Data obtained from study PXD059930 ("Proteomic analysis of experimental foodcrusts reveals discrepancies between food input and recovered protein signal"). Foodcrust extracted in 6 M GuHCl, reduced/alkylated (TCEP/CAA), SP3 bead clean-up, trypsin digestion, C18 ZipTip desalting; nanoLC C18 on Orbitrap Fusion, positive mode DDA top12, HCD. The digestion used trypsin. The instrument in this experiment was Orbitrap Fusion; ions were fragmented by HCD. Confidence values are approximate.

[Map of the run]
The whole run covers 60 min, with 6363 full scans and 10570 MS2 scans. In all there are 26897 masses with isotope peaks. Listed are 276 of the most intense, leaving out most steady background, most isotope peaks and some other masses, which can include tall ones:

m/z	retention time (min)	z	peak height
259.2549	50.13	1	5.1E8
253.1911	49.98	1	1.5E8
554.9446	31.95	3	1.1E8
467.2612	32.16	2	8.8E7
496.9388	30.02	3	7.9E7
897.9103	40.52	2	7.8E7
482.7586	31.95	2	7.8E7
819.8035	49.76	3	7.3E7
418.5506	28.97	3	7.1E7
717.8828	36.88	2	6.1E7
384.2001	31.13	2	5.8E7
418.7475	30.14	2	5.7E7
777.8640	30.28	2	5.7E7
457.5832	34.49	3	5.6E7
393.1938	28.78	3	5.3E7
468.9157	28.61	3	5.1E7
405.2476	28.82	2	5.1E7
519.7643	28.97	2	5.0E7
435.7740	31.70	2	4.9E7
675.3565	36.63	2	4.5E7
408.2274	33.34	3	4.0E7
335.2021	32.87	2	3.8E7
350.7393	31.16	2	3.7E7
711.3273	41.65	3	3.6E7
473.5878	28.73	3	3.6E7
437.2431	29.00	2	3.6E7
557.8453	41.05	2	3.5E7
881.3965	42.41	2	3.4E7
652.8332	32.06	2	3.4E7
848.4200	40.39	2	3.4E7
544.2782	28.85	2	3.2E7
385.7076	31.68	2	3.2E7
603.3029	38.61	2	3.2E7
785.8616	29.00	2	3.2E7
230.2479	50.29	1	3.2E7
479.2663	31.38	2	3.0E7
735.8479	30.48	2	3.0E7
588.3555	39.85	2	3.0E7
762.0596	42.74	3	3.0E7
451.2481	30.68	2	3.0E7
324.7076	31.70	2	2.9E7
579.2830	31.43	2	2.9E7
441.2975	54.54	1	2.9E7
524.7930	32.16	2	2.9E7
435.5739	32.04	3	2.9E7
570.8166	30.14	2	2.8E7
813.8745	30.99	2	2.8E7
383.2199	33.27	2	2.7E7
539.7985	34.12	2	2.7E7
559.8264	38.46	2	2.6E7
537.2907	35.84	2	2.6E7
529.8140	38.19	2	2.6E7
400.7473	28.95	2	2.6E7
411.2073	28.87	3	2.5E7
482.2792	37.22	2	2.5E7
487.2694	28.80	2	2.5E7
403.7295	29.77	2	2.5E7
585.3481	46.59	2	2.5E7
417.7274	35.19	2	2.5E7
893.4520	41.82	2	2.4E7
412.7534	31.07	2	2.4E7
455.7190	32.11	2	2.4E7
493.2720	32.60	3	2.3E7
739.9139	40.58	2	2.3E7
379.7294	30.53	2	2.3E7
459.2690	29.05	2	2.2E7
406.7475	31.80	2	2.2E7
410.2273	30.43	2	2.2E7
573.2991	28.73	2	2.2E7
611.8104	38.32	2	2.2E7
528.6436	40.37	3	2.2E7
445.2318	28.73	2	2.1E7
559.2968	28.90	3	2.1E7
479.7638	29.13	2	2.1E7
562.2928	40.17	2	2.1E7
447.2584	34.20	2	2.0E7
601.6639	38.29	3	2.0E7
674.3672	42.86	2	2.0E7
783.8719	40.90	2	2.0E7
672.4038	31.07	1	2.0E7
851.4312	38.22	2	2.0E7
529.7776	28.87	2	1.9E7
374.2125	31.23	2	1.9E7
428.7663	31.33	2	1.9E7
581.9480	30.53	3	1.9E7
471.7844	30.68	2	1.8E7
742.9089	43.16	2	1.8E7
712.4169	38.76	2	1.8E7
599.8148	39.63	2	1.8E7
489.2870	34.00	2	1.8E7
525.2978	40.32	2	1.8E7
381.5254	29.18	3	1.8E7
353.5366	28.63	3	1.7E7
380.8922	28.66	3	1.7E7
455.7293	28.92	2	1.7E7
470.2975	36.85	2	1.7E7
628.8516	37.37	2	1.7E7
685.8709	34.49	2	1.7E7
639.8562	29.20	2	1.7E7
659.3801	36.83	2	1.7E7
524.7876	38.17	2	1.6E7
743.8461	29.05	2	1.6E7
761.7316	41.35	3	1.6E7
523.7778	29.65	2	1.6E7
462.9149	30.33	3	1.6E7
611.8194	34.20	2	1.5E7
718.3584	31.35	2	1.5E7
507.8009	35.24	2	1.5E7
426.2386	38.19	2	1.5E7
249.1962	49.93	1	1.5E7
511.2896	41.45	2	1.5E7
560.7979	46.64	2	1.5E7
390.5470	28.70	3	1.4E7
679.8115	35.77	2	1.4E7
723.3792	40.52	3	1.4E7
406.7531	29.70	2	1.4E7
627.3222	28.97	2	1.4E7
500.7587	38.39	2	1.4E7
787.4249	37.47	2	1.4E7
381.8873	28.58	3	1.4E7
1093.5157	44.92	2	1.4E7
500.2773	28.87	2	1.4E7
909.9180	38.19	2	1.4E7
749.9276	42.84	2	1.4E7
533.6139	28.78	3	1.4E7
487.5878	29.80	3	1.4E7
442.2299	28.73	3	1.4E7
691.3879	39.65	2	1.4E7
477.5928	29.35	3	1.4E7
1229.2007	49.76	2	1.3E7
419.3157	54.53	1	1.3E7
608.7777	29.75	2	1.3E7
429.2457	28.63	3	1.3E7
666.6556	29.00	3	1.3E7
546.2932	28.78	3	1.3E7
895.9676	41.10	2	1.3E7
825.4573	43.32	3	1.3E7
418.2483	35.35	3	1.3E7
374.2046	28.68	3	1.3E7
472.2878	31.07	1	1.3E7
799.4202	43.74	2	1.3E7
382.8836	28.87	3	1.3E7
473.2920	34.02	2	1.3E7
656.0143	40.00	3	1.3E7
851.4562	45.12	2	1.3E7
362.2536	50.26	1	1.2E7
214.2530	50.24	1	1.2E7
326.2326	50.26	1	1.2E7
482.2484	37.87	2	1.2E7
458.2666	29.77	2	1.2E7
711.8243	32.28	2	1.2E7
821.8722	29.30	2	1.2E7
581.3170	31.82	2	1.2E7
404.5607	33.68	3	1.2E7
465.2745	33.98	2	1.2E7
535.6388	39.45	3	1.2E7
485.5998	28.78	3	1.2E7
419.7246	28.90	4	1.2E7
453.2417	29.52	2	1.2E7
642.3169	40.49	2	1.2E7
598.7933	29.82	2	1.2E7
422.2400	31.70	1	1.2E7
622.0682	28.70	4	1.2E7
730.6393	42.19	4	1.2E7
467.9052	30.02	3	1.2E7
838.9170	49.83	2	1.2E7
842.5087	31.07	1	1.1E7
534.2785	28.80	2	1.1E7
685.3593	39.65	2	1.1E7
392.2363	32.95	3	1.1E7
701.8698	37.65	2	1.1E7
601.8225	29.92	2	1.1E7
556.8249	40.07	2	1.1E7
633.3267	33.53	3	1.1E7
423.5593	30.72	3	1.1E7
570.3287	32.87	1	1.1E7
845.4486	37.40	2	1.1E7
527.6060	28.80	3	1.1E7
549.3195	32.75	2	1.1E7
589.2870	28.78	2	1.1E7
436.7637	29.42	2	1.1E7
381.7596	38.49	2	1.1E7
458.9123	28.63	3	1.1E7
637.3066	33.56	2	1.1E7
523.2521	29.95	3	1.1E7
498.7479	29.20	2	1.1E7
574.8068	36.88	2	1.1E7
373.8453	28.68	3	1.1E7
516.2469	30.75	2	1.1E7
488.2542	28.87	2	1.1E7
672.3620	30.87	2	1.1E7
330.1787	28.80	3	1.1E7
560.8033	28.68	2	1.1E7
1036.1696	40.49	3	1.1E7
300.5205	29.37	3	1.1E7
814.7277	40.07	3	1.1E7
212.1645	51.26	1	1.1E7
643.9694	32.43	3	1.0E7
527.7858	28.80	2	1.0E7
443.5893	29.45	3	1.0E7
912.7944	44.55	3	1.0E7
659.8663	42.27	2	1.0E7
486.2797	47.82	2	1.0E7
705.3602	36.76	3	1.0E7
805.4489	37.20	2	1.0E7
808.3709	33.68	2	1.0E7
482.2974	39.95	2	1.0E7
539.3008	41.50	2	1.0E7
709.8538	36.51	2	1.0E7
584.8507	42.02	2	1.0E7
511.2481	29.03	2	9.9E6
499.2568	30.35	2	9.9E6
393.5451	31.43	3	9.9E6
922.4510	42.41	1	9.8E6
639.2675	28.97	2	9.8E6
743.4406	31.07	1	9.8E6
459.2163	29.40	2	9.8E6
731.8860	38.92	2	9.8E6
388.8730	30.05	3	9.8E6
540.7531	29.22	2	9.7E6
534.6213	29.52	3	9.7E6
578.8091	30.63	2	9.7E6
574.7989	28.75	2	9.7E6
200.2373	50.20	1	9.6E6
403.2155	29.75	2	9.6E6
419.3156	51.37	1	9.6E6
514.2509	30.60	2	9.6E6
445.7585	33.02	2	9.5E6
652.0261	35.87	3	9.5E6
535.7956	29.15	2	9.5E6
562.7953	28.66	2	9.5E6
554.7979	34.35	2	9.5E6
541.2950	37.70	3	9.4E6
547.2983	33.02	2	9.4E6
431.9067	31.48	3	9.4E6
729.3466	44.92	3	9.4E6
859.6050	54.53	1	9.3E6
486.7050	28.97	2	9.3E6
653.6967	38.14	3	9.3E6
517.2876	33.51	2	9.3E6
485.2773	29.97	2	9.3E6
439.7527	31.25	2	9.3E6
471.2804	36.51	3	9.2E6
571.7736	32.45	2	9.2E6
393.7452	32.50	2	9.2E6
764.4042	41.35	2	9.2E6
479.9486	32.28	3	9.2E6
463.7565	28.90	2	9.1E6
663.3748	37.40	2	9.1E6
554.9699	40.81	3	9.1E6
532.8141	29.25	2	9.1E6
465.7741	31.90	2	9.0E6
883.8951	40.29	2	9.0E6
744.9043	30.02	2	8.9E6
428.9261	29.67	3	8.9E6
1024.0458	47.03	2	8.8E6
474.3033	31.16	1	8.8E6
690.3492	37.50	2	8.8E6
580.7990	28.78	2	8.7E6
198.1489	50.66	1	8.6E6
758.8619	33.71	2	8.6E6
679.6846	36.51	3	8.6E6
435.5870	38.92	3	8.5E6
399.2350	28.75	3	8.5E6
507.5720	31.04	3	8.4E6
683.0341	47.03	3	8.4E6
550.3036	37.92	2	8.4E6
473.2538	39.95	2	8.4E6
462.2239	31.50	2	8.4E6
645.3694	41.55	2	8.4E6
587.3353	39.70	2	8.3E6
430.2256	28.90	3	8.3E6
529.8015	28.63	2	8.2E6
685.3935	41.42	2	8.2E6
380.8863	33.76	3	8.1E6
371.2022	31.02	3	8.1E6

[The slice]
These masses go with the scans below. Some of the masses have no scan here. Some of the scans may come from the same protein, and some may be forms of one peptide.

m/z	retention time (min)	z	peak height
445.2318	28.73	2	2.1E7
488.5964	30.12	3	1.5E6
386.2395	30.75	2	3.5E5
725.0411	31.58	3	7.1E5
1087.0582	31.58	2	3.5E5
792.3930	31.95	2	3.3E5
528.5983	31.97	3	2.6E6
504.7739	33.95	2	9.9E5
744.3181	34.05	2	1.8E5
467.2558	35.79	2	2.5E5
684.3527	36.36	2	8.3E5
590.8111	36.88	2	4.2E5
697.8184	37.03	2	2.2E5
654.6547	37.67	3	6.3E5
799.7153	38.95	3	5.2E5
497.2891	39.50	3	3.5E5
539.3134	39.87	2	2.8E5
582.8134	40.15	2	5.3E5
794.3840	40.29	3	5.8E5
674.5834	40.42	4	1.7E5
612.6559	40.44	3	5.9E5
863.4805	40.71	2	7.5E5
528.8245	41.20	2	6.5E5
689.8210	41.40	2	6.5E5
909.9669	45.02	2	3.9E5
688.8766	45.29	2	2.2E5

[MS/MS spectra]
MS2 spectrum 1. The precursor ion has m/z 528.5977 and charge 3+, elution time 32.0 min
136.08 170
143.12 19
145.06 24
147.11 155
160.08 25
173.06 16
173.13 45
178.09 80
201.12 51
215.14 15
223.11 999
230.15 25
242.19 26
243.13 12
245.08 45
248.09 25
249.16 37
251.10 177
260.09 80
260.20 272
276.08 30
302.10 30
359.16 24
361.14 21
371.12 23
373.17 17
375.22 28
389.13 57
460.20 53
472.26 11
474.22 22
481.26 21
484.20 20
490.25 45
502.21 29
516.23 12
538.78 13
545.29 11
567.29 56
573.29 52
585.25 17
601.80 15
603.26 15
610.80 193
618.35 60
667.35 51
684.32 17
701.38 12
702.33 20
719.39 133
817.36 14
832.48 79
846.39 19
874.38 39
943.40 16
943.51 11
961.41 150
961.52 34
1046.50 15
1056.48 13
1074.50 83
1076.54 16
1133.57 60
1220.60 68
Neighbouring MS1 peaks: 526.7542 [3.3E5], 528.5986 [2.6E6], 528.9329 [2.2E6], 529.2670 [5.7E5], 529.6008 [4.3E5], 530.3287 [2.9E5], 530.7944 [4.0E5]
Sequences that fit: {"SYISGDELTKDDIK": "99%"}
Marked peaks: [(136.08, "immonium Y"), (145.06, "int SG"), (147.11, "y1"), (173.06, "int GD"), (173.13, "int IS-CO"), (201.12, "int IS"), (215.14, "int LT"), (223.11, "a2"), (230.15, "int TK"), (242.19, "y2-H2O"), (243.13, "int EL"), (245.08, "int DE"), (251.10, "b2"), (260.09, "int SGD"), (260.20, "y2"), (302.10, "int GDE"), (359.16, "int KDD"), (373.17, "int ISGD"), (375.22, "y3"), (389.13, "int SGDE"), (460.20, "int TKDD"), (472.26, "y8-H2O 2+"), (481.26, "y8 2+"), (490.25, "y4"), (538.78, "y9 2+"), (567.29, "y10 2+"), (601.80, "y11-H2O 2+"), (610.80, "y11 2+"), (618.35, "y5"), (667.35, "y12 2+"), (701.38, "y6-H2O"), (719.39, "y6"), (832.48, "y7"), (943.51, "y8-H2O"), (961.52, "y8"), (1076.54, "y9"), (1133.57, "y10"), (1220.60, "y11")]

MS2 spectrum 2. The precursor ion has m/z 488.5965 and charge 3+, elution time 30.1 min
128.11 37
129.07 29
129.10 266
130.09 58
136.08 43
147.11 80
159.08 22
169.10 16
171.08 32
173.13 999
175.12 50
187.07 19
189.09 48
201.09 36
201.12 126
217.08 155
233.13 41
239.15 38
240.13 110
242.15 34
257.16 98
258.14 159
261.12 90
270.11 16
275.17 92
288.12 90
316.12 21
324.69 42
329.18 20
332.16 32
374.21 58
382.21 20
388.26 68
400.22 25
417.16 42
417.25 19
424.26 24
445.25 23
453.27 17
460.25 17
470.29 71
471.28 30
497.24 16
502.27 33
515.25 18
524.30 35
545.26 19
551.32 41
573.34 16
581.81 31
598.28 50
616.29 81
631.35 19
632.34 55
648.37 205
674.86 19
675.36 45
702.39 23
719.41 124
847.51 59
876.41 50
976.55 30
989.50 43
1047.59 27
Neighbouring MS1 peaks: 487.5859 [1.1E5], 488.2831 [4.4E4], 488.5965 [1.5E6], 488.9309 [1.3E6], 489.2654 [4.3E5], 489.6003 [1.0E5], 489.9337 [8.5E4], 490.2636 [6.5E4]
Sequences that fit: {"SLTDAEKAPYIQK": "99%"}
Marked peaks: [(129.10, "y1-H2O"), (130.09, "y1-NH3"), (136.08, "immonium Y"), (147.11, "y1"), (159.08, "int DA-CO"), (169.10, "int AP"), (173.13, "a2"), (187.07, "int DA"), (189.09, "int TD-CO"), (201.09, "int AE"), (201.12, "b2"), (217.08, "int TD"), (233.13, "int PY-CO"), (242.15, "int IQ"), (257.16, "y2-H2O"), (258.14, "y2-NH3"), (261.12, "int PY"), (270.11, "int TDA-H2O"), (275.17, "y2"), (288.12, "int TDA"), (316.12, "int DAE"), (324.69, "y5 2+"), (329.18, "int AEK"), (332.16, "int APY"), (374.21, "int PYI"), (388.26, "y3"), (400.22, "int AEKA"), (417.16, "int TDAE"), (424.26, "y7 2+"), (445.25, "int APYI"), (460.25, "int KAPY"), (502.27, "int PYIQ"), (524.30, "y9 2+"), (551.32, "y4"), (581.81, "y10 2+"), (631.35, "y5-NH3"), (632.34, "y11 2+"), (648.37, "y5"), (702.39, "y6-NH3"), (719.41, "y6"), (847.51, "y7"), (976.55, "y8"), (1047.59, "y9")]

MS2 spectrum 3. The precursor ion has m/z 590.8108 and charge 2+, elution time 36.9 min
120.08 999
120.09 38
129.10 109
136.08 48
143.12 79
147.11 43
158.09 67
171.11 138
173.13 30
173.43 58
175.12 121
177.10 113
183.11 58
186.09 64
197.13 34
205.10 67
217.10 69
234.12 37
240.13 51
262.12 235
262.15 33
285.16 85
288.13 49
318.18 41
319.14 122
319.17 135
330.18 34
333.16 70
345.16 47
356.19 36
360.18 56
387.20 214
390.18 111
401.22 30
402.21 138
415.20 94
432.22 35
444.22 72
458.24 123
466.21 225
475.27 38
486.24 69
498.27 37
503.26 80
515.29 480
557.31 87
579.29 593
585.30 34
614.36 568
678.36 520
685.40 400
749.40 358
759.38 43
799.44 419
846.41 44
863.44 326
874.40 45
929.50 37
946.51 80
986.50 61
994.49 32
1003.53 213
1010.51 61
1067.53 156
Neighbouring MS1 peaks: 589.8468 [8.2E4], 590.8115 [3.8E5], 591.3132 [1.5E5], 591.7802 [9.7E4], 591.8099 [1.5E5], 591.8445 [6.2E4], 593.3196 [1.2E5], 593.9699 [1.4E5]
Sequences that fit: {"LGFNAVIM(+15.99)GSR": "99%"}
Marked peaks: [(120.08, "immonium F"), (143.12, "a2"), (158.09, "y1-NH3"), (171.11, "b2"), (175.12, "y1"), (177.10, "int GF-CO"), (186.09, "int NA"), (205.10, "int GF"), (234.12, "int FN-CO"), (262.12, "int FN"), (262.15, "y2"), (285.16, "int NAV"), (318.18, "b3"), (319.14, "int GFN"), (319.17, "y3"), (333.16, "int FNA"), (390.18, "int GFNA"), (402.21, "y4-CH4SO"), (415.20, "b4-NH3"), (432.22, "b4"), (466.21, "y4"), (475.27, "a5"), (486.24, "b5-NH3"), (503.26, "b5"), (515.29, "y5-CH4SO"), (579.29, "y5"), (585.30, "b6-NH3"), (614.36, "y6-CH4SO"), (678.36, "y6"), (685.40, "y7-CH4SO"), (749.40, "y7"), (799.44, "y8-CH4SO"), (846.41, "y8-NH3"), (863.44, "y8"), (946.51, "y9-CH4SO"), (1003.53, "y10-CH4SO"), (1010.51, "y9"), (1067.53, "y10")]

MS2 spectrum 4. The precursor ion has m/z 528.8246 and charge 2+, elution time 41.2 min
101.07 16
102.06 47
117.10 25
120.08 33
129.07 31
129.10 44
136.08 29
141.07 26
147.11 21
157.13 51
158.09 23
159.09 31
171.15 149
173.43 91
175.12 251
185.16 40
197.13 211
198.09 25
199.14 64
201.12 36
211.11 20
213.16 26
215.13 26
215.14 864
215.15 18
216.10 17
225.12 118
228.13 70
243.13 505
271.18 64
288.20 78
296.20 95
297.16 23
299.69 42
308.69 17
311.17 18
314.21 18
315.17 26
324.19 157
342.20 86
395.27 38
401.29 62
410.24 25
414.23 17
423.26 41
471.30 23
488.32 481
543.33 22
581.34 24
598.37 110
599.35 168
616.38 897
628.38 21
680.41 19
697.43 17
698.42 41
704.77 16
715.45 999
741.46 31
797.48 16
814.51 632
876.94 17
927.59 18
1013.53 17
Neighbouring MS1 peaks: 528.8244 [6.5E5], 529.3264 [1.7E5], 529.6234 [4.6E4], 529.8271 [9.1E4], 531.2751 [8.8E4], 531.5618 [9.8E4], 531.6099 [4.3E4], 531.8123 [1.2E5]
Sequences that fit: {"ELVVQSLLR": "99%"}
Marked peaks: [(101.07, "immonium Q"), (102.06, "a1"), (158.09, "y1-NH3"), (171.15, "int VV-CO"), (175.12, "y1"), (185.16, "int LV-CO"), (198.09, "int QS-H2O"), (199.14, "int VV"), (201.12, "int SL"), (213.16, "int LV"), (215.14, "a2"), (216.10, "int QS"), (225.12, "b2-H2O"), (228.13, "int VQ"), (243.13, "b2"), (271.18, "y2-NH3"), (288.20, "y2"), (297.16, "int VQS-H2O"), (299.69, "y5-H2O 2+"), (308.69, "y5 2+"), (314.21, "a3"), (315.17, "int VQS"), (324.19, "b3-H2O"), (342.20, "b3"), (401.29, "y3"), (414.23, "int VVQS"), (423.26, "b4-H2O"), (471.30, "y4-NH3"), (488.32, "y4"), (598.37, "y5-H2O"), (599.35, "y5-NH3"), (616.38, "y5"), (697.43, "y6-H2O"), (698.42, "y6-NH3"), (715.45, "y6"), (797.48, "y7-NH3"), (814.51, "y7"), (927.59, "y8")]

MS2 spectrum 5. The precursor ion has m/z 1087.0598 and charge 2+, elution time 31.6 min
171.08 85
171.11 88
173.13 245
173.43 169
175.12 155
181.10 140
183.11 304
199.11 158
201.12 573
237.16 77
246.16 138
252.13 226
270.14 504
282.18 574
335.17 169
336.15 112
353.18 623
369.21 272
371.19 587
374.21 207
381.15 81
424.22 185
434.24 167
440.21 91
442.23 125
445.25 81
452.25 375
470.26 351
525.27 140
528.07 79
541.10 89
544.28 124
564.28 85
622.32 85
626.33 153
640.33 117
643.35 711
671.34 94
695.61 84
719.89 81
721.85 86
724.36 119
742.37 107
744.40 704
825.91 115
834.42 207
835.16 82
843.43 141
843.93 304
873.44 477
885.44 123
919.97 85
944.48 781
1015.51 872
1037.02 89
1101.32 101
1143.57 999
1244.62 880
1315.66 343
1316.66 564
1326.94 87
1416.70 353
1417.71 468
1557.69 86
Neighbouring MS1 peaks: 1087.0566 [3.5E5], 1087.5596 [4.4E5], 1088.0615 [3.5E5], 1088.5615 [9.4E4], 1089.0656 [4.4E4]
Sequences that fit: {"VTVSTPTATATGAAAETPTAGAAR": "99%"}
Marked peaks: [(171.11, "int TP-CO"), (173.13, "a2"), (175.12, "y1"), (181.10, "int TP-H2O"), (183.11, "b2-H2O"), (199.11, "int TP"), (201.12, "b2"), (246.16, "y2"), (252.13, "int PTA-H2O"), (270.14, "int PTA"), (282.18, "b3-H2O"), (369.21, "b4-H2O"), (371.19, "int TPTA"), (374.21, "y4"), (442.23, "int PTATA"), (445.25, "y5"), (470.26, "b5-H2O"), (626.33, "y7-NH3"), (643.35, "y7"), (744.40, "y8"), (834.42, "y19-H2O 2+"), (843.43, "y19 2+"), (873.44, "y9"), (885.44, "y20-NH3 2+"), (944.48, "y10"), (1015.51, "y11"), (1143.57, "y13"), (1244.62, "y14"), (1315.66, "y15"), (1416.70, "y16"), (1417.71, "y16 13C")]

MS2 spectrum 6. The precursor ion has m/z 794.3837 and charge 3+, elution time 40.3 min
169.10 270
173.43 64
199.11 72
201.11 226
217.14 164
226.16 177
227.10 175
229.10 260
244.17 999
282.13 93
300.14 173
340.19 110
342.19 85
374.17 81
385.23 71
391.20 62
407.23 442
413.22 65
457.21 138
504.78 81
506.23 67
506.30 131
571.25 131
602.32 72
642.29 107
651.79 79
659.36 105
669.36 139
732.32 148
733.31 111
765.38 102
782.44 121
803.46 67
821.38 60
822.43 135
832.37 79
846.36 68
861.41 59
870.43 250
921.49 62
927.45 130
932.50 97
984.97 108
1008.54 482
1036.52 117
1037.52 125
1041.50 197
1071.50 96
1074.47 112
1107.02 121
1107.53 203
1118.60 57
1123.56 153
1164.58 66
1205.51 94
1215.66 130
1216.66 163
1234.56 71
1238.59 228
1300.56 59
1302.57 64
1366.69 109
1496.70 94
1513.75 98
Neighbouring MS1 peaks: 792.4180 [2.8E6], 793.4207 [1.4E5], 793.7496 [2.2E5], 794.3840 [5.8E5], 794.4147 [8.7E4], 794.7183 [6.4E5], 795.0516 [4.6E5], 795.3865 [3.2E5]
Sequences that fit: {"APMIDNPEFKDDPELYVYPK": "99%"}
Marked peaks: [(169.10, "b2"), (199.11, "int PE-CO"), (201.11, "int PM-CO"), (226.16, "y2-H2O"), (227.10, "int PE"), (229.10, "int PM"), (244.17, "y2"), (282.13, "b3-H2O"), (300.14, "b3"), (340.19, "int PEL"), (342.19, "int PMI"), (374.17, "int PEF"), (385.23, "a4"), (391.20, "int FKD"), (407.23, "y3"), (413.22, "b4"), (457.21, "int PMID"), (504.78, "y8 2+"), (506.23, "int FKDD"), (506.30, "y4"), (571.25, "int PMIDN"), (602.32, "int PELYV"), (642.29, "b6"), (669.36, "y5"), (732.32, "int PEFKDD"), (765.38, "int PELYVY"), (782.44, "y6"), (870.43, "y14 2+"), (927.45, "y15 2+"), (984.97, "y16 2+"), (1008.54, "y8"), (1041.50, "y17 2+"), (1107.02, "y18 2+"), (1107.53, "y18 2+ 13C"), (1123.56, "y9"), (1238.59, "y10"), (1366.69, "y11"), (1513.75, "y12")]

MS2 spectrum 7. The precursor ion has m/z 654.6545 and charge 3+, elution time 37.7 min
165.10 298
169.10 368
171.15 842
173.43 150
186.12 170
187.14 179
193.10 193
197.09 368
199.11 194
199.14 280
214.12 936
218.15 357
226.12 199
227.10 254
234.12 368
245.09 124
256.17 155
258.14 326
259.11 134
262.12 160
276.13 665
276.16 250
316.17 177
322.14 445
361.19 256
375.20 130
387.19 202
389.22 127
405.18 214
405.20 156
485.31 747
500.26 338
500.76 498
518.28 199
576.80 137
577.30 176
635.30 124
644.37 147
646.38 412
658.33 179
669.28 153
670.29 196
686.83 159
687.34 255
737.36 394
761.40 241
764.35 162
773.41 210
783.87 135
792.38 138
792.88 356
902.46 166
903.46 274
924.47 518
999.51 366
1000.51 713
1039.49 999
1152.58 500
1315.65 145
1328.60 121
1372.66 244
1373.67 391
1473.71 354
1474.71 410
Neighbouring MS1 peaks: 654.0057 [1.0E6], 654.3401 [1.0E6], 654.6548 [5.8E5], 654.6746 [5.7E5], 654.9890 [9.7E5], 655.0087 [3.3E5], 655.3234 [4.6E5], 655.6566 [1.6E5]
Sequences that fit: {"VNFQTGYIDYDKLEEK": "99%"}
Marked peaks: [(186.12, "a2"), (197.09, "b2-NH3"), (214.12, "b2"), (258.14, "y2-H2O"), (276.16, "y2"), (322.14, "int TGY"), (361.19, "b3"), (387.19, "y3-H2O"), (405.20, "y3"), (518.28, "y4"), (576.80, "y9 2+"), (577.30, "y9 2+ 13C"), (646.38, "y5"), (658.33, "y10 2+"), (686.83, "y11 2+"), (687.34, "y11 2+ 13C"), (737.36, "y12 2+"), (761.40, "y6"), (792.88, "y13-NH3 2+"), (924.47, "y7"), (1039.49, "y8"), (1152.58, "y9"), (1315.65, "y10"), (1372.66, "y11"), (1373.67, "y11 13C"), (1473.71, "y12"), (1474.71, "y12 13C")]

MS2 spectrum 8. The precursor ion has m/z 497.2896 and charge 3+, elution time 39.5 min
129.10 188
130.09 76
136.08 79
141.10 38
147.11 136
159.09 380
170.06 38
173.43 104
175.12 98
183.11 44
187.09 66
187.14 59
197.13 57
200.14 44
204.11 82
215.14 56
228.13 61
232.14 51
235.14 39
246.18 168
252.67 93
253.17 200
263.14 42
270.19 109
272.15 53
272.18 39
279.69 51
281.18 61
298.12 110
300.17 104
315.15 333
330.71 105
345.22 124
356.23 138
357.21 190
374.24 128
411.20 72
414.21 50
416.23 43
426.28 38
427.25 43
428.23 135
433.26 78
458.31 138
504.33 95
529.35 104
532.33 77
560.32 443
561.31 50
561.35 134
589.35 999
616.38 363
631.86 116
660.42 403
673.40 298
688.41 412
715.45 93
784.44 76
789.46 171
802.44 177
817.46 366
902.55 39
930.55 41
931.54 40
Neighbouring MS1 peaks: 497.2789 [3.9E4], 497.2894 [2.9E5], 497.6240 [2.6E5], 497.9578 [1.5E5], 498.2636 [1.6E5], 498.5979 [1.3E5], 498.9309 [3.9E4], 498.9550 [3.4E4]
Sequences that fit: {"LRYVGVELWQVK": "99%"}
Marked peaks: [(129.10, "y1-H2O"), (130.09, "y1-NH3"), (136.08, "immonium Y"), (147.11, "y1"), (159.09, "immonium W"), (200.14, "int QV-CO"), (228.13, "int QV"), (235.14, "int YV-CO"), (246.18, "y2"), (253.17, "b2-NH3"), (263.14, "int YV"), (270.19, "b2"), (272.15, "y4-NH3 2+"), (272.18, "int LW-CO"), (300.17, "int LW"), (315.15, "int WQ"), (356.23, "y3-H2O"), (357.21, "y3-NH3"), (374.24, "y3"), (414.21, "int WQV"), (416.23, "b3-NH3"), (428.23, "int LWQ"), (433.26, "b3"), (504.33, "a4"), (532.33, "b4"), (560.32, "y4"), (561.35, "a5"), (589.35, "b5"), (660.42, "a6"), (673.40, "y5"), (688.41, "b6"), (784.44, "y6-H2O"), (789.46, "a7"), (802.44, "y6"), (817.46, "b7"), (902.55, "a8"), (930.55, "b8")]

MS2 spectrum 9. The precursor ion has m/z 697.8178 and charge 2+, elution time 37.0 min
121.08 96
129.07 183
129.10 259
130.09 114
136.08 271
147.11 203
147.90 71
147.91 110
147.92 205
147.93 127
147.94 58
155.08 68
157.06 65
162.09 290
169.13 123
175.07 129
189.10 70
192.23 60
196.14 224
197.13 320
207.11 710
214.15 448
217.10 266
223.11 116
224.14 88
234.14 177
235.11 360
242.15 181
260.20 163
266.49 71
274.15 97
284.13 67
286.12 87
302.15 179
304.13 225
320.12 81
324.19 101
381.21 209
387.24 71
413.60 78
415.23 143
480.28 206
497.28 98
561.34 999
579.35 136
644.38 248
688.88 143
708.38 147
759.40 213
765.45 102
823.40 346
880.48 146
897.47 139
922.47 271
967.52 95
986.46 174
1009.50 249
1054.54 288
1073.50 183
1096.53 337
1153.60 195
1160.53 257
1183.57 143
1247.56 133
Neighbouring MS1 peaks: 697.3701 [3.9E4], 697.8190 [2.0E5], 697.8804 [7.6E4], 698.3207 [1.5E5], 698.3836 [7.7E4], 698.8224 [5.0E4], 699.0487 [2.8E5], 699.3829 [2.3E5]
Sequences that fit: {"FSSSYDM(+15.99)PGFLK": "99%"}
Marked peaks: [(129.10, "y1-H2O"), (130.09, "y1-NH3"), (136.08, "immonium Y"), (147.11, "y1"), (207.11, "a2"), (217.10, "b2-H2O"), (235.11, "b2"), (260.20, "y2"), (302.15, "int PGF"), (304.13, "b3-H2O"), (415.23, "int PGFL"), (561.34, "y5"), (644.38, "y6-CH4SO"), (708.38, "y6"), (759.40, "y7-CH4SO"), (823.40, "y7"), (922.47, "y8-CH4SO"), (986.46, "y8"), (1009.50, "y9-CH4SO"), (1073.50, "y9"), (1096.53, "y10-CH4SO"), (1160.53, "y10"), (1183.57, "y11-CH4SO"), (1247.56, "y11")]

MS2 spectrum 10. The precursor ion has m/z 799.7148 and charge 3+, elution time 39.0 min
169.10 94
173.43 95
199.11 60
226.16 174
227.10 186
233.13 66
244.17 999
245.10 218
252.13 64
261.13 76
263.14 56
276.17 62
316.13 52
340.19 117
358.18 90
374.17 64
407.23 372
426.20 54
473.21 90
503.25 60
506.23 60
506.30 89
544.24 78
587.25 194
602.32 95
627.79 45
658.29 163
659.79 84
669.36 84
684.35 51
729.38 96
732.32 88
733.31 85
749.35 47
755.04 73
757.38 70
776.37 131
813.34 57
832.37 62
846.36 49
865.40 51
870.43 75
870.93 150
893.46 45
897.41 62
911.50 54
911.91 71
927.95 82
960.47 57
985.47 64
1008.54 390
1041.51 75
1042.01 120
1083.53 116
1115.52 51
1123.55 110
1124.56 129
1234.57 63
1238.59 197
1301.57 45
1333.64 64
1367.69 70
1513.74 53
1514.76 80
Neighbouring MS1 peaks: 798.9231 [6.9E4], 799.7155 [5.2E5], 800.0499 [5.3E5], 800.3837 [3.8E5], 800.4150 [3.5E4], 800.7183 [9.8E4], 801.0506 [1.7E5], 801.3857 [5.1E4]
Relative to scan 6, the neutral mass is about 15.99 Da heavier. Shared peaks include that scan's y3, y4, y5, y8, y10, y12, y14 2+ and y17 2+. Shifted by that mass: scan 6's b3 to 316.13, b6 to 658.29.
Sequences that fit: {"APM(+15.99)IDNPEFKDDPELYVYPK": "99%"}
Marked peaks: [(169.10, "b2"), (199.11, "int PE-CO"), (226.16, "y2-H2O"), (227.10, "int PE"), (233.13, "int M(+15.99)I-CO"), (244.17, "y2"), (245.10, "int PM(+15.99)"), (252.13, "b3-CH4SO"), (261.13, "int M(+15.99)I"), (263.14, "int YV"), (276.17, "int FK"), (316.13, "b3"), (340.19, "int PEL"), (358.18, "int PM(+15.99)I"), (374.17, "int PEF"), (407.23, "y3"), (426.20, "int YVY"), (473.21, "int PM(+15.99)ID"), (503.25, "int PELY"), (506.23, "int FKDD"), (506.30, "y4"), (544.24, "b5"), (587.25, "int PM(+15.99)IDN"), (602.32, "int PELYV"), (658.29, "b6"), (669.36, "y5"), (732.32, "int PEFKDD"), (757.38, "y12 2+"), (870.43, "y14 2+"), (870.93, "y14 2+ 13C"), (911.50, "y7"), (1008.54, "y8"), (1041.51, "y17 2+"), (1042.01, "y17 2+ 13C"), (1238.59, "y10"), (1513.74, "y12")]

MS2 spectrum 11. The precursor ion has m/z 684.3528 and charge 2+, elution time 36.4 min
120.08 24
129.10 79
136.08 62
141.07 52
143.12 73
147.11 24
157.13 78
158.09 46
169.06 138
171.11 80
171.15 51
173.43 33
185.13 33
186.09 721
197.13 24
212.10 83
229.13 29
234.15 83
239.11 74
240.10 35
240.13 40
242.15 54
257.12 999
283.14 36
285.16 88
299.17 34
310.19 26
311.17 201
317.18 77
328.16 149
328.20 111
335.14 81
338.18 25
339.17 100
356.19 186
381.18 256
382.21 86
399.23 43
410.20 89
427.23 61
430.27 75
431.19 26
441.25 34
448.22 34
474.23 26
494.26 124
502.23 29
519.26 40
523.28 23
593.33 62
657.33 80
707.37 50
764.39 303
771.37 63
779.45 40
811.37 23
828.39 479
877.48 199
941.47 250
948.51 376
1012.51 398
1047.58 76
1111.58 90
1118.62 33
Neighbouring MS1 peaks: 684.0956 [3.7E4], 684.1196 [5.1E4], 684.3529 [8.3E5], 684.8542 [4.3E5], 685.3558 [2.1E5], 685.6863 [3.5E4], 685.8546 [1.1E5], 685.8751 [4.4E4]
Sequences that fit: {"ANAVAIGNYLM(+15.99)SK": "75%", "ANAVALGNYLM(+15.99)SK": "25%"}
I/L variants: identical fragment masses.
Marked peaks (first sequence): [(129.10, "y1-H2O"), (136.08, "immonium Y"), (143.12, "int AV-CO"), (147.11, "y1"), (157.13, "int AI-CO"), (158.09, "a2"), (169.06, "b2-NH3"), (171.11, "int AV"), (185.13, "int AI"), (186.09, "b2"), (229.13, "a3"), (234.15, "y2"), (239.11, "b3-H2O"), (240.10, "b3-NH3"), (242.15, "int AVA"), (257.12, "b3"), (285.16, "int NAV"), (317.18, "y3-CH4SO"), (328.20, "a4"), (335.14, "int GNY"), (338.18, "b4-H2O"), (339.17, "b4-NH3"), (356.19, "b4"), (381.18, "y3"), (399.23, "a5"), (410.20, "b5-NH3"), (427.23, "b5"), (430.27, "y4-CH4SO"), (448.22, "int IGNY"), (494.26, "y4"), (523.28, "b6-NH3"), (593.33, "y5-CH4SO"), (657.33, "y5"), (707.37, "y6-CH4SO"), (764.39, "y7-CH4SO"), (771.37, "y6"), (811.37, "y7-NH3"), (828.39, "y7"), (877.48, "y8-CH4SO"), (941.47, "y8"), (948.51, "y9-CH4SO"), (1012.51, "y9"), (1047.58, "y10-CH4SO"), (1111.58, "y10"), (1118.62, "y11-CH4SO")]

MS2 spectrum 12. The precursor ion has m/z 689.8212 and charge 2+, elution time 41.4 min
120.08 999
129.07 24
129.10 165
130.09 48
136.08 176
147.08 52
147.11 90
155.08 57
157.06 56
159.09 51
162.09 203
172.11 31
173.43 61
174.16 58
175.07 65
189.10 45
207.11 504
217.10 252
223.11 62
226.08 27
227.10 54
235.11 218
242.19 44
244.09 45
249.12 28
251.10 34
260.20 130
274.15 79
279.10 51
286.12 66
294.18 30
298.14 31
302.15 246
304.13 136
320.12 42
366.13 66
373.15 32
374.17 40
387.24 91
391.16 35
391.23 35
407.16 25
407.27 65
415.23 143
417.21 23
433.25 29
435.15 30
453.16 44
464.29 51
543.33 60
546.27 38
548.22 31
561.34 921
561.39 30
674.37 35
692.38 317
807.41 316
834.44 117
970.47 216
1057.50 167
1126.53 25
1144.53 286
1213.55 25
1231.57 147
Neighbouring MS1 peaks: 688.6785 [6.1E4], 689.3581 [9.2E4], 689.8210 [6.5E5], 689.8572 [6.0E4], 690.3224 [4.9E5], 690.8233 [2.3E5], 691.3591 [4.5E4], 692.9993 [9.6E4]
Against scan 9, this peptide measures about 15.99 Da lighter. Shared peaks include that scan's b2, y1, y2 and y5. Moved by the same mass: scan 9's y6 to 692.38, y7 to 807.41, y8 to 970.47, y9 to 1057.50, y10 to 1144.53.
Sequences that fit: {"FSSSYDMPGFLK": "99%"}
Marked peaks: [(120.08, "immonium F"), (129.10, "y1-H2O"), (130.09, "y1-NH3"), (136.08, "immonium Y"), (147.08, "int SS-CO"), (147.11, "y1"), (155.08, "int PG"), (157.06, "int SS-H2O"), (175.07, "int SS"), (207.11, "a2"), (217.10, "b2-H2O"), (223.11, "int SY-CO"), (235.11, "b2"), (242.19, "y2-H2O"), (251.10, "int SY"), (260.20, "y2"), (279.10, "int YD"), (302.15, "int PGF"), (304.13, "b3-H2O"), (366.13, "int SYD"), (391.16, "b4-H2O"), (407.27, "y3"), (415.23, "int PGFL"), (453.16, "int SSYD"), (464.29, "y4"), (561.34, "y5"), (692.38, "y6"), (807.41, "y7"), (970.47, "y8"), (1057.50, "y9"), (1126.53, "y10-H2O"), (1144.53, "y10"), (1213.55, "y11-H2O"), (1231.57, "y11")]

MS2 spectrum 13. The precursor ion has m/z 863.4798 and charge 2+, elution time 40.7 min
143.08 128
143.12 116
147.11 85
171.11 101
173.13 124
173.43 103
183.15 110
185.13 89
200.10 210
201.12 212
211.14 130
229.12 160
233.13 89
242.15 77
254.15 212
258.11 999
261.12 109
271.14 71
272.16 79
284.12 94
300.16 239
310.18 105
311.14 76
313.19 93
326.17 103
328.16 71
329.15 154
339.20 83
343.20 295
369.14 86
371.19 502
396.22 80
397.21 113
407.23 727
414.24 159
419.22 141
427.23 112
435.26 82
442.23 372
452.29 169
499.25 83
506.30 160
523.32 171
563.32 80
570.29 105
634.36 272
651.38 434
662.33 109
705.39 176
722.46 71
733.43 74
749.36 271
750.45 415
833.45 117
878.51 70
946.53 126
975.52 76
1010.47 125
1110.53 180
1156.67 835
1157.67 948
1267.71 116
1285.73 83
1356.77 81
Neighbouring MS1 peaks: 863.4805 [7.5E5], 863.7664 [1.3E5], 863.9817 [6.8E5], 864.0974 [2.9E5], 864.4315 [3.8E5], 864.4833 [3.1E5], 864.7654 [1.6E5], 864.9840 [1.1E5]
Sequences that fit: {"AADLAQPLLQAQVPYK": "50%", "AADLAQPLIQAQVPYK": "50%"}
I/L variants: identical fragment masses.
Marked peaks (first sequence): [(143.08, "b2"), (147.11, "y1"), (258.11, "b3"), (300.16, "int ADL"), (310.18, "y2"), (313.19, "int LAQ"), (328.16, "int QAQ"), (339.20, "int QPL"), (343.20, "a4"), (371.19, "b4"), (396.22, "int AQVP"), (407.23, "y3"), (414.24, "a5"), (427.23, "int QAQV"), (442.23, "b5"), (452.29, "int QPLL"), (506.30, "y4"), (523.32, "int PLLQA"), (570.29, "b6"), (634.36, "y5"), (651.38, "int PLLQAQ"), (705.39, "y6"), (833.45, "y7"), (946.53, "y8"), (1156.67, "y10"), (1157.67, "y10 13C"), (1267.71, "y11-NH3")]

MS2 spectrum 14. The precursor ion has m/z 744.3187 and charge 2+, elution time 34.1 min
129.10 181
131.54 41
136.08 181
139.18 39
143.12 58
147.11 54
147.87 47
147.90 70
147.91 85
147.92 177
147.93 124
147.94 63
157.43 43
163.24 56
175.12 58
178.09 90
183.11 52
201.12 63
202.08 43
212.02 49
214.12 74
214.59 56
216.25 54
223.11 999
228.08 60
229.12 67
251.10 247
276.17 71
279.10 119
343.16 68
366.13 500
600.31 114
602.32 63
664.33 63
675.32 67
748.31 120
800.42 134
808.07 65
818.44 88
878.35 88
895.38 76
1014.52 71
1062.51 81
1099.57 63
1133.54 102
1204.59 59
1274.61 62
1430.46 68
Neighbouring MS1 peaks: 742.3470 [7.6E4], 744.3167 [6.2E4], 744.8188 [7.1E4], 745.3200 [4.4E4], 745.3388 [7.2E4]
Sequences that fit: not identified

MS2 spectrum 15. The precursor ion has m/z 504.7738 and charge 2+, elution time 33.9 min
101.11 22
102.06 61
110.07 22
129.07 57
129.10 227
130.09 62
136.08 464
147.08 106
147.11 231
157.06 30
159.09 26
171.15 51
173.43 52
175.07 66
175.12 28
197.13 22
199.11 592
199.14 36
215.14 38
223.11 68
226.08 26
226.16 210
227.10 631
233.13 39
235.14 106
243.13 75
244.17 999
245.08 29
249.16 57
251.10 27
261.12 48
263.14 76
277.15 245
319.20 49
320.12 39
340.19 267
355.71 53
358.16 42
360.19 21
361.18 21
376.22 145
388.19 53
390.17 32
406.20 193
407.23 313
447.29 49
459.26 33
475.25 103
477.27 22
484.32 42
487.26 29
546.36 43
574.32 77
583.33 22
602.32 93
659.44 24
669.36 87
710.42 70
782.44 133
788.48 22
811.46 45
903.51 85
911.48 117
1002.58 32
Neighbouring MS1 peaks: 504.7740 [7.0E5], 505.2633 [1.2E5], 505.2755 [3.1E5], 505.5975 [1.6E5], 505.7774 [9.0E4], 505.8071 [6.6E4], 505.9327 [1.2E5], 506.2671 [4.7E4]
Compared with scan 6, the neutral mass is about 1372.60 Da lighter. Shared peaks include scan 6's y2, y3, y5 and y6.
Sequences that fit: {"PELYVYPK": "99%"}
Marked peaks: [(101.11, "immonium K"), (102.06, "immonium E"), (129.10, "y1-H2O"), (130.09, "y1-NH3"), (136.08, "immonium Y"), (147.11, "y1"), (199.11, "a2"), (215.14, "int EL-CO"), (226.16, "y2-H2O"), (227.10, "b2"), (233.13, "int YP-CO"), (235.14, "int YV-CO"), (243.13, "int EL"), (244.17, "y2"), (249.16, "int LY-CO"), (261.12, "int YP"), (263.14, "int YV"), (277.15, "int LY"), (340.19, "b3"), (360.19, "int VYP"), (376.22, "int LYV"), (388.19, "int ELY-H2O"), (406.20, "int ELY"), (407.23, "y3"), (574.32, "a5"), (602.32, "b5"), (669.36, "y5"), (782.44, "y6"), (911.48, "y7")]

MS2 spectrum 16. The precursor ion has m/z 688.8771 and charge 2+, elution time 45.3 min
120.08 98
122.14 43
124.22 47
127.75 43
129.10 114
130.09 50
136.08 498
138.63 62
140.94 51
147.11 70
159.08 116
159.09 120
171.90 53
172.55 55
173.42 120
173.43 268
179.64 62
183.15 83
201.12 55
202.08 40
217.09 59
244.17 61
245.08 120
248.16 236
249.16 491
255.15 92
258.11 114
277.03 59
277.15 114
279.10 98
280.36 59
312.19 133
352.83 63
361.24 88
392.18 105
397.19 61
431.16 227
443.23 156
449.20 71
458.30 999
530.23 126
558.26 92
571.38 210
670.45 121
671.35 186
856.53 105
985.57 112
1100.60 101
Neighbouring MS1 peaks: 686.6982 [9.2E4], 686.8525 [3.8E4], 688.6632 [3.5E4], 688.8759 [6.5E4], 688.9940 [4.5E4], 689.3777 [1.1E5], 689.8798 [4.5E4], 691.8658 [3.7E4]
Sequences that fit: {"LYDEWVIPLTK": "99%"}
Marked peaks: [(129.10, "y1-H2O"), (130.09, "y1-NH3"), (136.08, "immonium Y"), (147.11, "y1"), (159.09, "immonium W"), (245.08, "int DE"), (248.16, "y2"), (249.16, "a2"), (277.15, "b2"), (279.10, "int YD"), (312.19, "int PLT"), (361.24, "y3"), (392.18, "b3"), (431.16, "int DEW"), (458.30, "y4"), (530.23, "int DEWV"), (571.38, "y5"), (670.45, "y6"), (856.53, "y7"), (985.57, "y8"), (1100.60, "y9")]
Another precursor seems to contribute: DAAYQIINDELM(+15.99)LDGNPR, 3+, precursor 688.66. Ions: b3 258.11, y4 443.23, y5 558.26, y6 671.35

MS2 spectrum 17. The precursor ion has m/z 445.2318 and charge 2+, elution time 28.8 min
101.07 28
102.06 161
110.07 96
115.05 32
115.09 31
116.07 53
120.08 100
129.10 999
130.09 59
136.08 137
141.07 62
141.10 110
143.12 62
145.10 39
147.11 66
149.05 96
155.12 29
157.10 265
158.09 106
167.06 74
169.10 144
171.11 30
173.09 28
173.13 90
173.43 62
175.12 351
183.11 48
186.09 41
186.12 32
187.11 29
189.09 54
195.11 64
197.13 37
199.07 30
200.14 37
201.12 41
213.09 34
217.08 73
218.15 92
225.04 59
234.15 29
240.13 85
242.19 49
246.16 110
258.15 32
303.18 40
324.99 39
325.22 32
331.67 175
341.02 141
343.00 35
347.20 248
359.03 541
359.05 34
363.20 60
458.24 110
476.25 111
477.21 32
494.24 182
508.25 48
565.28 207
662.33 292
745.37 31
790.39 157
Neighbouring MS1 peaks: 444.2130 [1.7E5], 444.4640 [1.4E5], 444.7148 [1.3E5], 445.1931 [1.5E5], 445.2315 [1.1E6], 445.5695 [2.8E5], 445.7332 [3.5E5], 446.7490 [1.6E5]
Sequences that fit: {"VGAPAMTSR": "98%"}
Marked peaks: [(129.10, "a2"), (141.10, "int AP-CO"), (157.10, "b2"), (158.09, "y1-NH3"), (169.10, "int AP"), (175.12, "y1"), (189.09, "int TS"), (200.14, "a3"), (240.13, "int APA"), (331.67, "y6 2+"), (363.20, "y3"), (477.21, "y4-NH3"), (494.24, "y4"), (565.28, "y5"), (662.33, "y6"), (790.39, "y8")]

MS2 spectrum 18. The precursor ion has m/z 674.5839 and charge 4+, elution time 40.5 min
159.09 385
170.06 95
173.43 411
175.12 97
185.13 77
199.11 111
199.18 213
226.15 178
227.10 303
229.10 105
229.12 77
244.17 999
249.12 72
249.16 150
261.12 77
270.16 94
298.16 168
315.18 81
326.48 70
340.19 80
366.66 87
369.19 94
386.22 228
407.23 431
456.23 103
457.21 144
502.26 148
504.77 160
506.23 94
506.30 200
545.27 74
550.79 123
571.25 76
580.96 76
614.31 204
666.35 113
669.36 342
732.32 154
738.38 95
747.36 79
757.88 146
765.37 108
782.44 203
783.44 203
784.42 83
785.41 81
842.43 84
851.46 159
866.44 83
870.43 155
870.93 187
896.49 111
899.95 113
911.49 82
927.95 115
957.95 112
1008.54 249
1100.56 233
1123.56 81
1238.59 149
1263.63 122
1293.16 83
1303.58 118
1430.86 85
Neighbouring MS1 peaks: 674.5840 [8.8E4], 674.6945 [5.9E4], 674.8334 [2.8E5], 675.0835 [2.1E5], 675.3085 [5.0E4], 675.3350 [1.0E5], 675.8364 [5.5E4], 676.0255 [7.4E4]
Compared with scan 6, this peptide measures about 314.18 Da heavier. Recurring here: scan 6's y4, y5, y6, y8, y8 2+, y9, y10 and y14 2+. Shifted by that mass: scan 6's b3 to 614.31 (b5 here).
Sequences that fit: {"WKAPMIDNPEFKDDPELYVYPK": "99%"}
Marked peaks: [(159.09, "immonium W"), (199.11, "int PE-CO"), (226.15, "y2-H2O"), (227.10, "int PE"), (229.10, "int PM"), (229.12, "int ID"), (244.17, "y2"), (261.12, "int YP"), (298.16, "b2-NH3"), (315.18, "b2"), (340.19, "int PEL"), (369.19, "b3-NH3"), (386.22, "b3"), (407.23, "y3"), (457.21, "int PMID"), (502.26, "int PEFK"), (504.77, "y8 2+"), (506.23, "int FKDD"), (506.30, "y4"), (571.25, "int PMIDN"), (614.31, "b5"), (669.36, "y5"), (732.32, "int PEFKDD"), (782.44, "y6"), (783.44, "y6 13C"), (842.43, "b7"), (870.43, "y14 2+"), (870.93, "y14 2+ 13C"), (911.49, "y7"), (1008.54, "y8"), (1123.56, "y9"), (1238.59, "y10")]

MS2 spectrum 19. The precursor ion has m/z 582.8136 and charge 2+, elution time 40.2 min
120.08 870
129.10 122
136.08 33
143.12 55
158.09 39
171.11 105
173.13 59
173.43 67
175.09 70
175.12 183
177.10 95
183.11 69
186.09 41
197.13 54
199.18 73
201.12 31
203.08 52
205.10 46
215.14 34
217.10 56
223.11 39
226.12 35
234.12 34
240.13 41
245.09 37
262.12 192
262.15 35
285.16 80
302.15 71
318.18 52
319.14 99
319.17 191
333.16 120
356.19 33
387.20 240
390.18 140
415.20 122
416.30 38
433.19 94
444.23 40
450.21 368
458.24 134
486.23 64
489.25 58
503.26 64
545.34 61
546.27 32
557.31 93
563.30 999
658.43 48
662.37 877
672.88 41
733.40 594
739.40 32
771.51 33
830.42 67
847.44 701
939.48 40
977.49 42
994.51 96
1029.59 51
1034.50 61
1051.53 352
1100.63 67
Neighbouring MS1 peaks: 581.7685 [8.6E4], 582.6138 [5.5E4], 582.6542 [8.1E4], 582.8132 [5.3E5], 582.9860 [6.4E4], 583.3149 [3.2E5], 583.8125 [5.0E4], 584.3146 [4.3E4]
Against scan 3, this peptide measures about 15.99 Da lighter. Recurring here: that scan's b2, b3, b5, y1, y2 and y3. Moved by the same mass: scan 3's y4 to 450.21, y5 to 563.30, y6 to 662.37, y7 to 733.40, y8 to 847.44.
Sequences that fit: {"LGFNAVIMGSR": "99%"}
Marked peaks: [(120.08, "immonium F"), (143.12, "a2"), (158.09, "y1-NH3"), (171.11, "b2"), (175.12, "y1"), (177.10, "int GF-CO"), (186.09, "int NA"), (205.10, "int GF"), (234.12, "int FN-CO"), (262.12, "int FN"), (262.15, "y2"), (285.16, "int NAV"), (302.15, "y3-NH3"), (318.18, "b3"), (319.14, "int GFN"), (319.17, "y3"), (333.16, "int FNA"), (390.18, "int GFNA"), (415.20, "b4-NH3"), (433.19, "y4-NH3"), (450.21, "y4"), (486.23, "b5-NH3"), (489.25, "y9-NH3 2+"), (503.26, "b5"), (546.27, "y5-NH3"), (563.30, "y5"), (662.37, "y6"), (733.40, "y7"), (830.42, "y8-NH3"), (847.44, "y8"), (977.49, "y9-NH3"), (994.51, "y9"), (1034.50, "y10-NH3"), (1051.53, "y10")]

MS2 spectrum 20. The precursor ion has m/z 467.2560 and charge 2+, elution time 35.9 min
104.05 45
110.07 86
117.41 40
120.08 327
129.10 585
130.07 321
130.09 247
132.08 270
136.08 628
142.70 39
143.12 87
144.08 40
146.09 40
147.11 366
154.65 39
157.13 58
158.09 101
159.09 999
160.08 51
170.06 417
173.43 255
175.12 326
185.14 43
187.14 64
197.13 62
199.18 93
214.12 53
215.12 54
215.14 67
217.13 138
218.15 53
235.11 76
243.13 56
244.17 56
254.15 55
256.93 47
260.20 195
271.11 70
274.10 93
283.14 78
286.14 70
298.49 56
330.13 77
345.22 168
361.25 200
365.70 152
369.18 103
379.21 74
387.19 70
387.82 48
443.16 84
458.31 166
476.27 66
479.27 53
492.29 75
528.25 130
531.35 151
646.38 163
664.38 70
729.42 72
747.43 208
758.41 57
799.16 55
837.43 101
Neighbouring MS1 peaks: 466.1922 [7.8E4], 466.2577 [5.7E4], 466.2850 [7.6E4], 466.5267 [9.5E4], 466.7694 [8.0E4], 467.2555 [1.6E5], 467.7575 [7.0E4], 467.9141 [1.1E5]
Sequences that fit: not identified

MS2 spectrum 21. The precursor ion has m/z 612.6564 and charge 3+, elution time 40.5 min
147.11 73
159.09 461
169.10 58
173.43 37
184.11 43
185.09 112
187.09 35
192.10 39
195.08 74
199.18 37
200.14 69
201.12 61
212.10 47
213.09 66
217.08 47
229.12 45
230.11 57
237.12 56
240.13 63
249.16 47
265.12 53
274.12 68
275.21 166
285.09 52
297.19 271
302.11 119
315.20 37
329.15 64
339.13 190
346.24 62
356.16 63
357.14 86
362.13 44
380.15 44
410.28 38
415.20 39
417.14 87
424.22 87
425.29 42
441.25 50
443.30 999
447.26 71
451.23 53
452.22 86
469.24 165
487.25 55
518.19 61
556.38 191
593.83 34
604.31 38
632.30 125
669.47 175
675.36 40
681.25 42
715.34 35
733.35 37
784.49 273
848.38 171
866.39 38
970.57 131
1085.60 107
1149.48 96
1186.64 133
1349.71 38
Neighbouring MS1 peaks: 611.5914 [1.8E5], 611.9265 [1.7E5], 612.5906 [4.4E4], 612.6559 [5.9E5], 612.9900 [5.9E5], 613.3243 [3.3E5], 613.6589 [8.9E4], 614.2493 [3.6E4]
Sequences that fit: {"QTGSLYTDWDLLPAKK": "99%"}
Marked peaks: [(147.11, "y1"), (159.09, "immonium W"), (169.10, "int PA"), (200.14, "int AK"), (201.12, "int SL"), (212.10, "b2-H2O"), (213.09, "b2-NH3"), (217.08, "int TD"), (229.12, "int DL"), (230.11, "b2"), (237.12, "int YT-CO"), (265.12, "int YT"), (274.12, "int DW-CO"), (275.21, "y2"), (297.19, "int PAK"), (302.11, "int DW"), (346.24, "y3"), (356.16, "b4-H2O"), (357.14, "b4-NH3"), (362.13, "int YTD-H2O"), (380.15, "int YTD"), (410.28, "int LPAK"), (415.20, "int WDL"), (417.14, "int DWD"), (425.29, "y4-H2O"), (443.30, "y4"), (469.24, "b5-H2O"), (487.25, "b5"), (518.19, "int TDWD"), (556.38, "y5"), (593.83, "y10 2+"), (632.30, "b6-H2O"), (669.47, "y6"), (675.36, "y11 2+"), (733.35, "b7-H2O"), (784.49, "y7"), (848.38, "b8-H2O"), (866.39, "b8"), (970.57, "y8"), (1085.60, "y9"), (1149.48, "b10-H2O"), (1186.64, "y10"), (1349.71, "y11")]

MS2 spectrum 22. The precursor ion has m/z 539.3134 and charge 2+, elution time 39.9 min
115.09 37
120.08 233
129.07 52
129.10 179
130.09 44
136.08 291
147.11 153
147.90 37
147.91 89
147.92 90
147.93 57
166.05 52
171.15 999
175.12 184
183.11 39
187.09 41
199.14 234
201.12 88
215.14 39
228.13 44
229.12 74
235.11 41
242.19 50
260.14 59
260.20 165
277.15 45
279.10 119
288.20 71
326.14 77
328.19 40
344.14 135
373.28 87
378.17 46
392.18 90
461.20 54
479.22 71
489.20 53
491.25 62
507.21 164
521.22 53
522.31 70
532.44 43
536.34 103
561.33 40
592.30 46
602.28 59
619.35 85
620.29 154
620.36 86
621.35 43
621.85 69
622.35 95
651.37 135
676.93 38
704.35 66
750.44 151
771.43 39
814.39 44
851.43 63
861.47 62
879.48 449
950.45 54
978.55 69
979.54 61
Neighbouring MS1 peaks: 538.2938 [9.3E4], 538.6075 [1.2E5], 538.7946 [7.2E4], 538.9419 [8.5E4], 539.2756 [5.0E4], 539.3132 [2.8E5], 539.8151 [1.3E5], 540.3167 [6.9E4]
Sequences that fit: {"VVEVDYLLK": "99%"}
Marked peaks: [(129.10, "y1-H2O"), (130.09, "y1-NH3"), (136.08, "immonium Y"), (147.11, "y1"), (171.15, "a2"), (199.14, "b2"), (201.12, "int VE-CO"), (229.12, "int VE"), (242.19, "y2-H2O"), (260.20, "y2"), (277.15, "int YL"), (279.10, "int DY"), (326.14, "int EVD-H2O"), (328.19, "b3"), (344.14, "int EVD"), (373.28, "y3"), (378.17, "int VDY"), (392.18, "int DYL"), (491.25, "int VDYL"), (507.21, "int EVDY"), (536.34, "y4"), (651.37, "y5"), (750.44, "y6"), (861.47, "y7-H2O"), (879.48, "y7"), (978.55, "y8")]

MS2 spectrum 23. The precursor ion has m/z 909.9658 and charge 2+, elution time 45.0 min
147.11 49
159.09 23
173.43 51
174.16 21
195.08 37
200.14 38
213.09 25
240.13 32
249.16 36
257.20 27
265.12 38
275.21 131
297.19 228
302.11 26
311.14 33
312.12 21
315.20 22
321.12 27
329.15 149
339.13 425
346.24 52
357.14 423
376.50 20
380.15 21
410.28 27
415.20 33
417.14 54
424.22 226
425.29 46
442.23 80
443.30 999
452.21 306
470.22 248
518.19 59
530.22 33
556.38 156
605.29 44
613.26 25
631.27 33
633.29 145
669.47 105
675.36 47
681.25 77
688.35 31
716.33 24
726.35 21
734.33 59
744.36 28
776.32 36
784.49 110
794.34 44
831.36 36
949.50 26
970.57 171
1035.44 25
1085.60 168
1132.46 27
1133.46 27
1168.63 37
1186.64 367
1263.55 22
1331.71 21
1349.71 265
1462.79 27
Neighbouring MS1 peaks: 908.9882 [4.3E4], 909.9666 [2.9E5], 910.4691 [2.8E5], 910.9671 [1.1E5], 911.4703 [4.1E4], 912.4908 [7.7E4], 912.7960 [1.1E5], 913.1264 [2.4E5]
Compared with scan 21, this peptide measures about 17.03 Da lighter. Recurring here: scan 21's y5, y6, y7, y8, y9, y10, y11 and y11 2+. Moved by the same mass: that scan's b2 to 213.09, b5 to 470.22.
Sequences that fit: {"(-17.03)-QTGSLYTDWDLLPAKK": "99%"}
Marked peaks: [(147.11, "y1"), (159.09, "immonium W"), (195.08, "b2-H2O"), (200.14, "int AK"), (213.09, "b2"), (257.20, "y2-H2O"), (265.12, "int YT"), (275.21, "y2"), (297.19, "int PAK"), (302.11, "int DW"), (329.15, "a4"), (339.13, "b4-H2O"), (346.24, "y3"), (357.14, "b4"), (380.15, "int YTD"), (410.28, "int LPAK"), (415.20, "int WDL"), (417.14, "int DWD"), (425.29, "y4-H2O"), (442.23, "a5"), (443.30, "y4"), (452.21, "b5-H2O"), (470.22, "b5"), (518.19, "int TDWD"), (530.22, "int DWDL"), (556.38, "y5"), (605.29, "a6"), (633.29, "b6"), (669.47, "y6"), (675.36, "y11 2+"), (716.33, "b7-H2O"), (734.33, "b7"), (784.49, "y7"), (831.36, "b8-H2O"), (970.57, "y8"), (1035.44, "b9"), (1085.60, "y9"), (1132.46, "b10-H2O"), (1133.46, "b10-H2O 13C"), (1168.63, "y10-H2O"), (1186.64, "y10"), (1263.55, "b11"), (1331.71, "y11-H2O"), (1349.71, "y11"), (1462.79, "y12")]

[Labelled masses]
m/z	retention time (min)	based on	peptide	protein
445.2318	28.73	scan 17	VGAPAMTSR	Serine hydroxymethyltransferase (A0A0J8FG73)
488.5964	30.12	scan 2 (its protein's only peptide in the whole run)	SLTDAEKAPYIQK	HMG box domain-containing protein (A0A0J8BEX1) (rests on one peptide)
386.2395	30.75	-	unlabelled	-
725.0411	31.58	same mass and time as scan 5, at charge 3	VTVSTPTATATGAAAETPTAGAAR	UspA domain-containing protein (A0A0J8BEJ7)
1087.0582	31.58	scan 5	VTVSTPTATATGAAAETPTAGAAR	UspA domain-containing protein (A0A0J8BEJ7)
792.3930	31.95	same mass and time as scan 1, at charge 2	SYISGDELTKDDIK	GST C-terminal domain-containing protein (A0A0J8CBR1)
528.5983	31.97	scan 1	SYISGDELTKDDIK	GST C-terminal domain-containing protein (A0A0J8CBR1)
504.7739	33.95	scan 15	PELYVYPK	Calreticulin (O81919)
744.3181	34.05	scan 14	unlabelled	-
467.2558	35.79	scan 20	unlabelled	-
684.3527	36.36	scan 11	ANAVAIGNYLM(+15.99)SK (I or L uncertain)	Serine hydroxymethyltransferase (A0A0J8FG73)
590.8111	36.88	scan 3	LGFNAVIM(+15.99)GSR	UspA domain-containing protein (A0A0J8BEJ7)
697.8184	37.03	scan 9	FSSSYDM(+15.99)PGFLK	Serine hydroxymethyltransferase (A0A0J8FG73)
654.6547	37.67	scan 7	VNFQTGYIDYDKLEEK	Serine hydroxymethyltransferase (A0A0J8FG73)
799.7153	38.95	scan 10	APM(+15.99)IDNPEFKDDPELYVYPK	Calreticulin (O81919)
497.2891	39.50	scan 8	LRYVGVELWQVK	Calreticulin (O81919)
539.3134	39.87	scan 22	VVEVDYLLK	Chorismate mutase (A0A0J8FQQ9)
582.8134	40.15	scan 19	LGFNAVIMGSR	UspA domain-containing protein (A0A0J8BEJ7)
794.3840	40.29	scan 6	APMIDNPEFKDDPELYVYPK	Calreticulin (O81919)
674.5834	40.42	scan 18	WKAPMIDNPEFKDDPELYVYPK	Calreticulin (O81919)
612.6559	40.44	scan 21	QTGSLYTDWDLLPAKK	Calreticulin (O81919)
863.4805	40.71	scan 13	AADLAQPLLQAQVPYK (I or L uncertain)	UspA domain-containing protein (A0A0J8BEJ7)
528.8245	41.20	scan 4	ELVVQSLLR	-
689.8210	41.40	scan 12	FSSSYDMPGFLK	Serine hydroxymethyltransferase (A0A0J8FG73)
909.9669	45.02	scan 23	(-17.03)-QTGSLYTDWDLLPAKK	Calreticulin (O81919)
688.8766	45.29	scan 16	LYDEWVIPLTK	Chorismate mutase (A0A0J8FQQ9)

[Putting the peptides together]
- Scans 3, 5, 13 and 19: 3 peptides of UspA domain-containing protein (BVRB_4g093390, A0A0J8BEJ7). These scans cover residues 42-65, 148-163 and 183-193 of its 268 residues.
- Scans 6, 8, 10, 15, 18, 21 and 23: 5 peptides of Calreticulin (O81919). These scans cover residues 198-213 and 296-329 of its 416 residues.
- Scans 7, 9, 11, 12 and 17: 4 peptides of Serine hydroxymethyltransferase (BVRB_3g065510, A0A0J8FG73). These scans cover residues 161-176, 320-332, 390-398 and 453-464 of its 471 residues.
- Scans 16 and 22: 2 peptides of Chorismate mutase (BVRB_2g031500, A0A0J8FQQ9). These scans cover residues 265-284 of its 287 residues.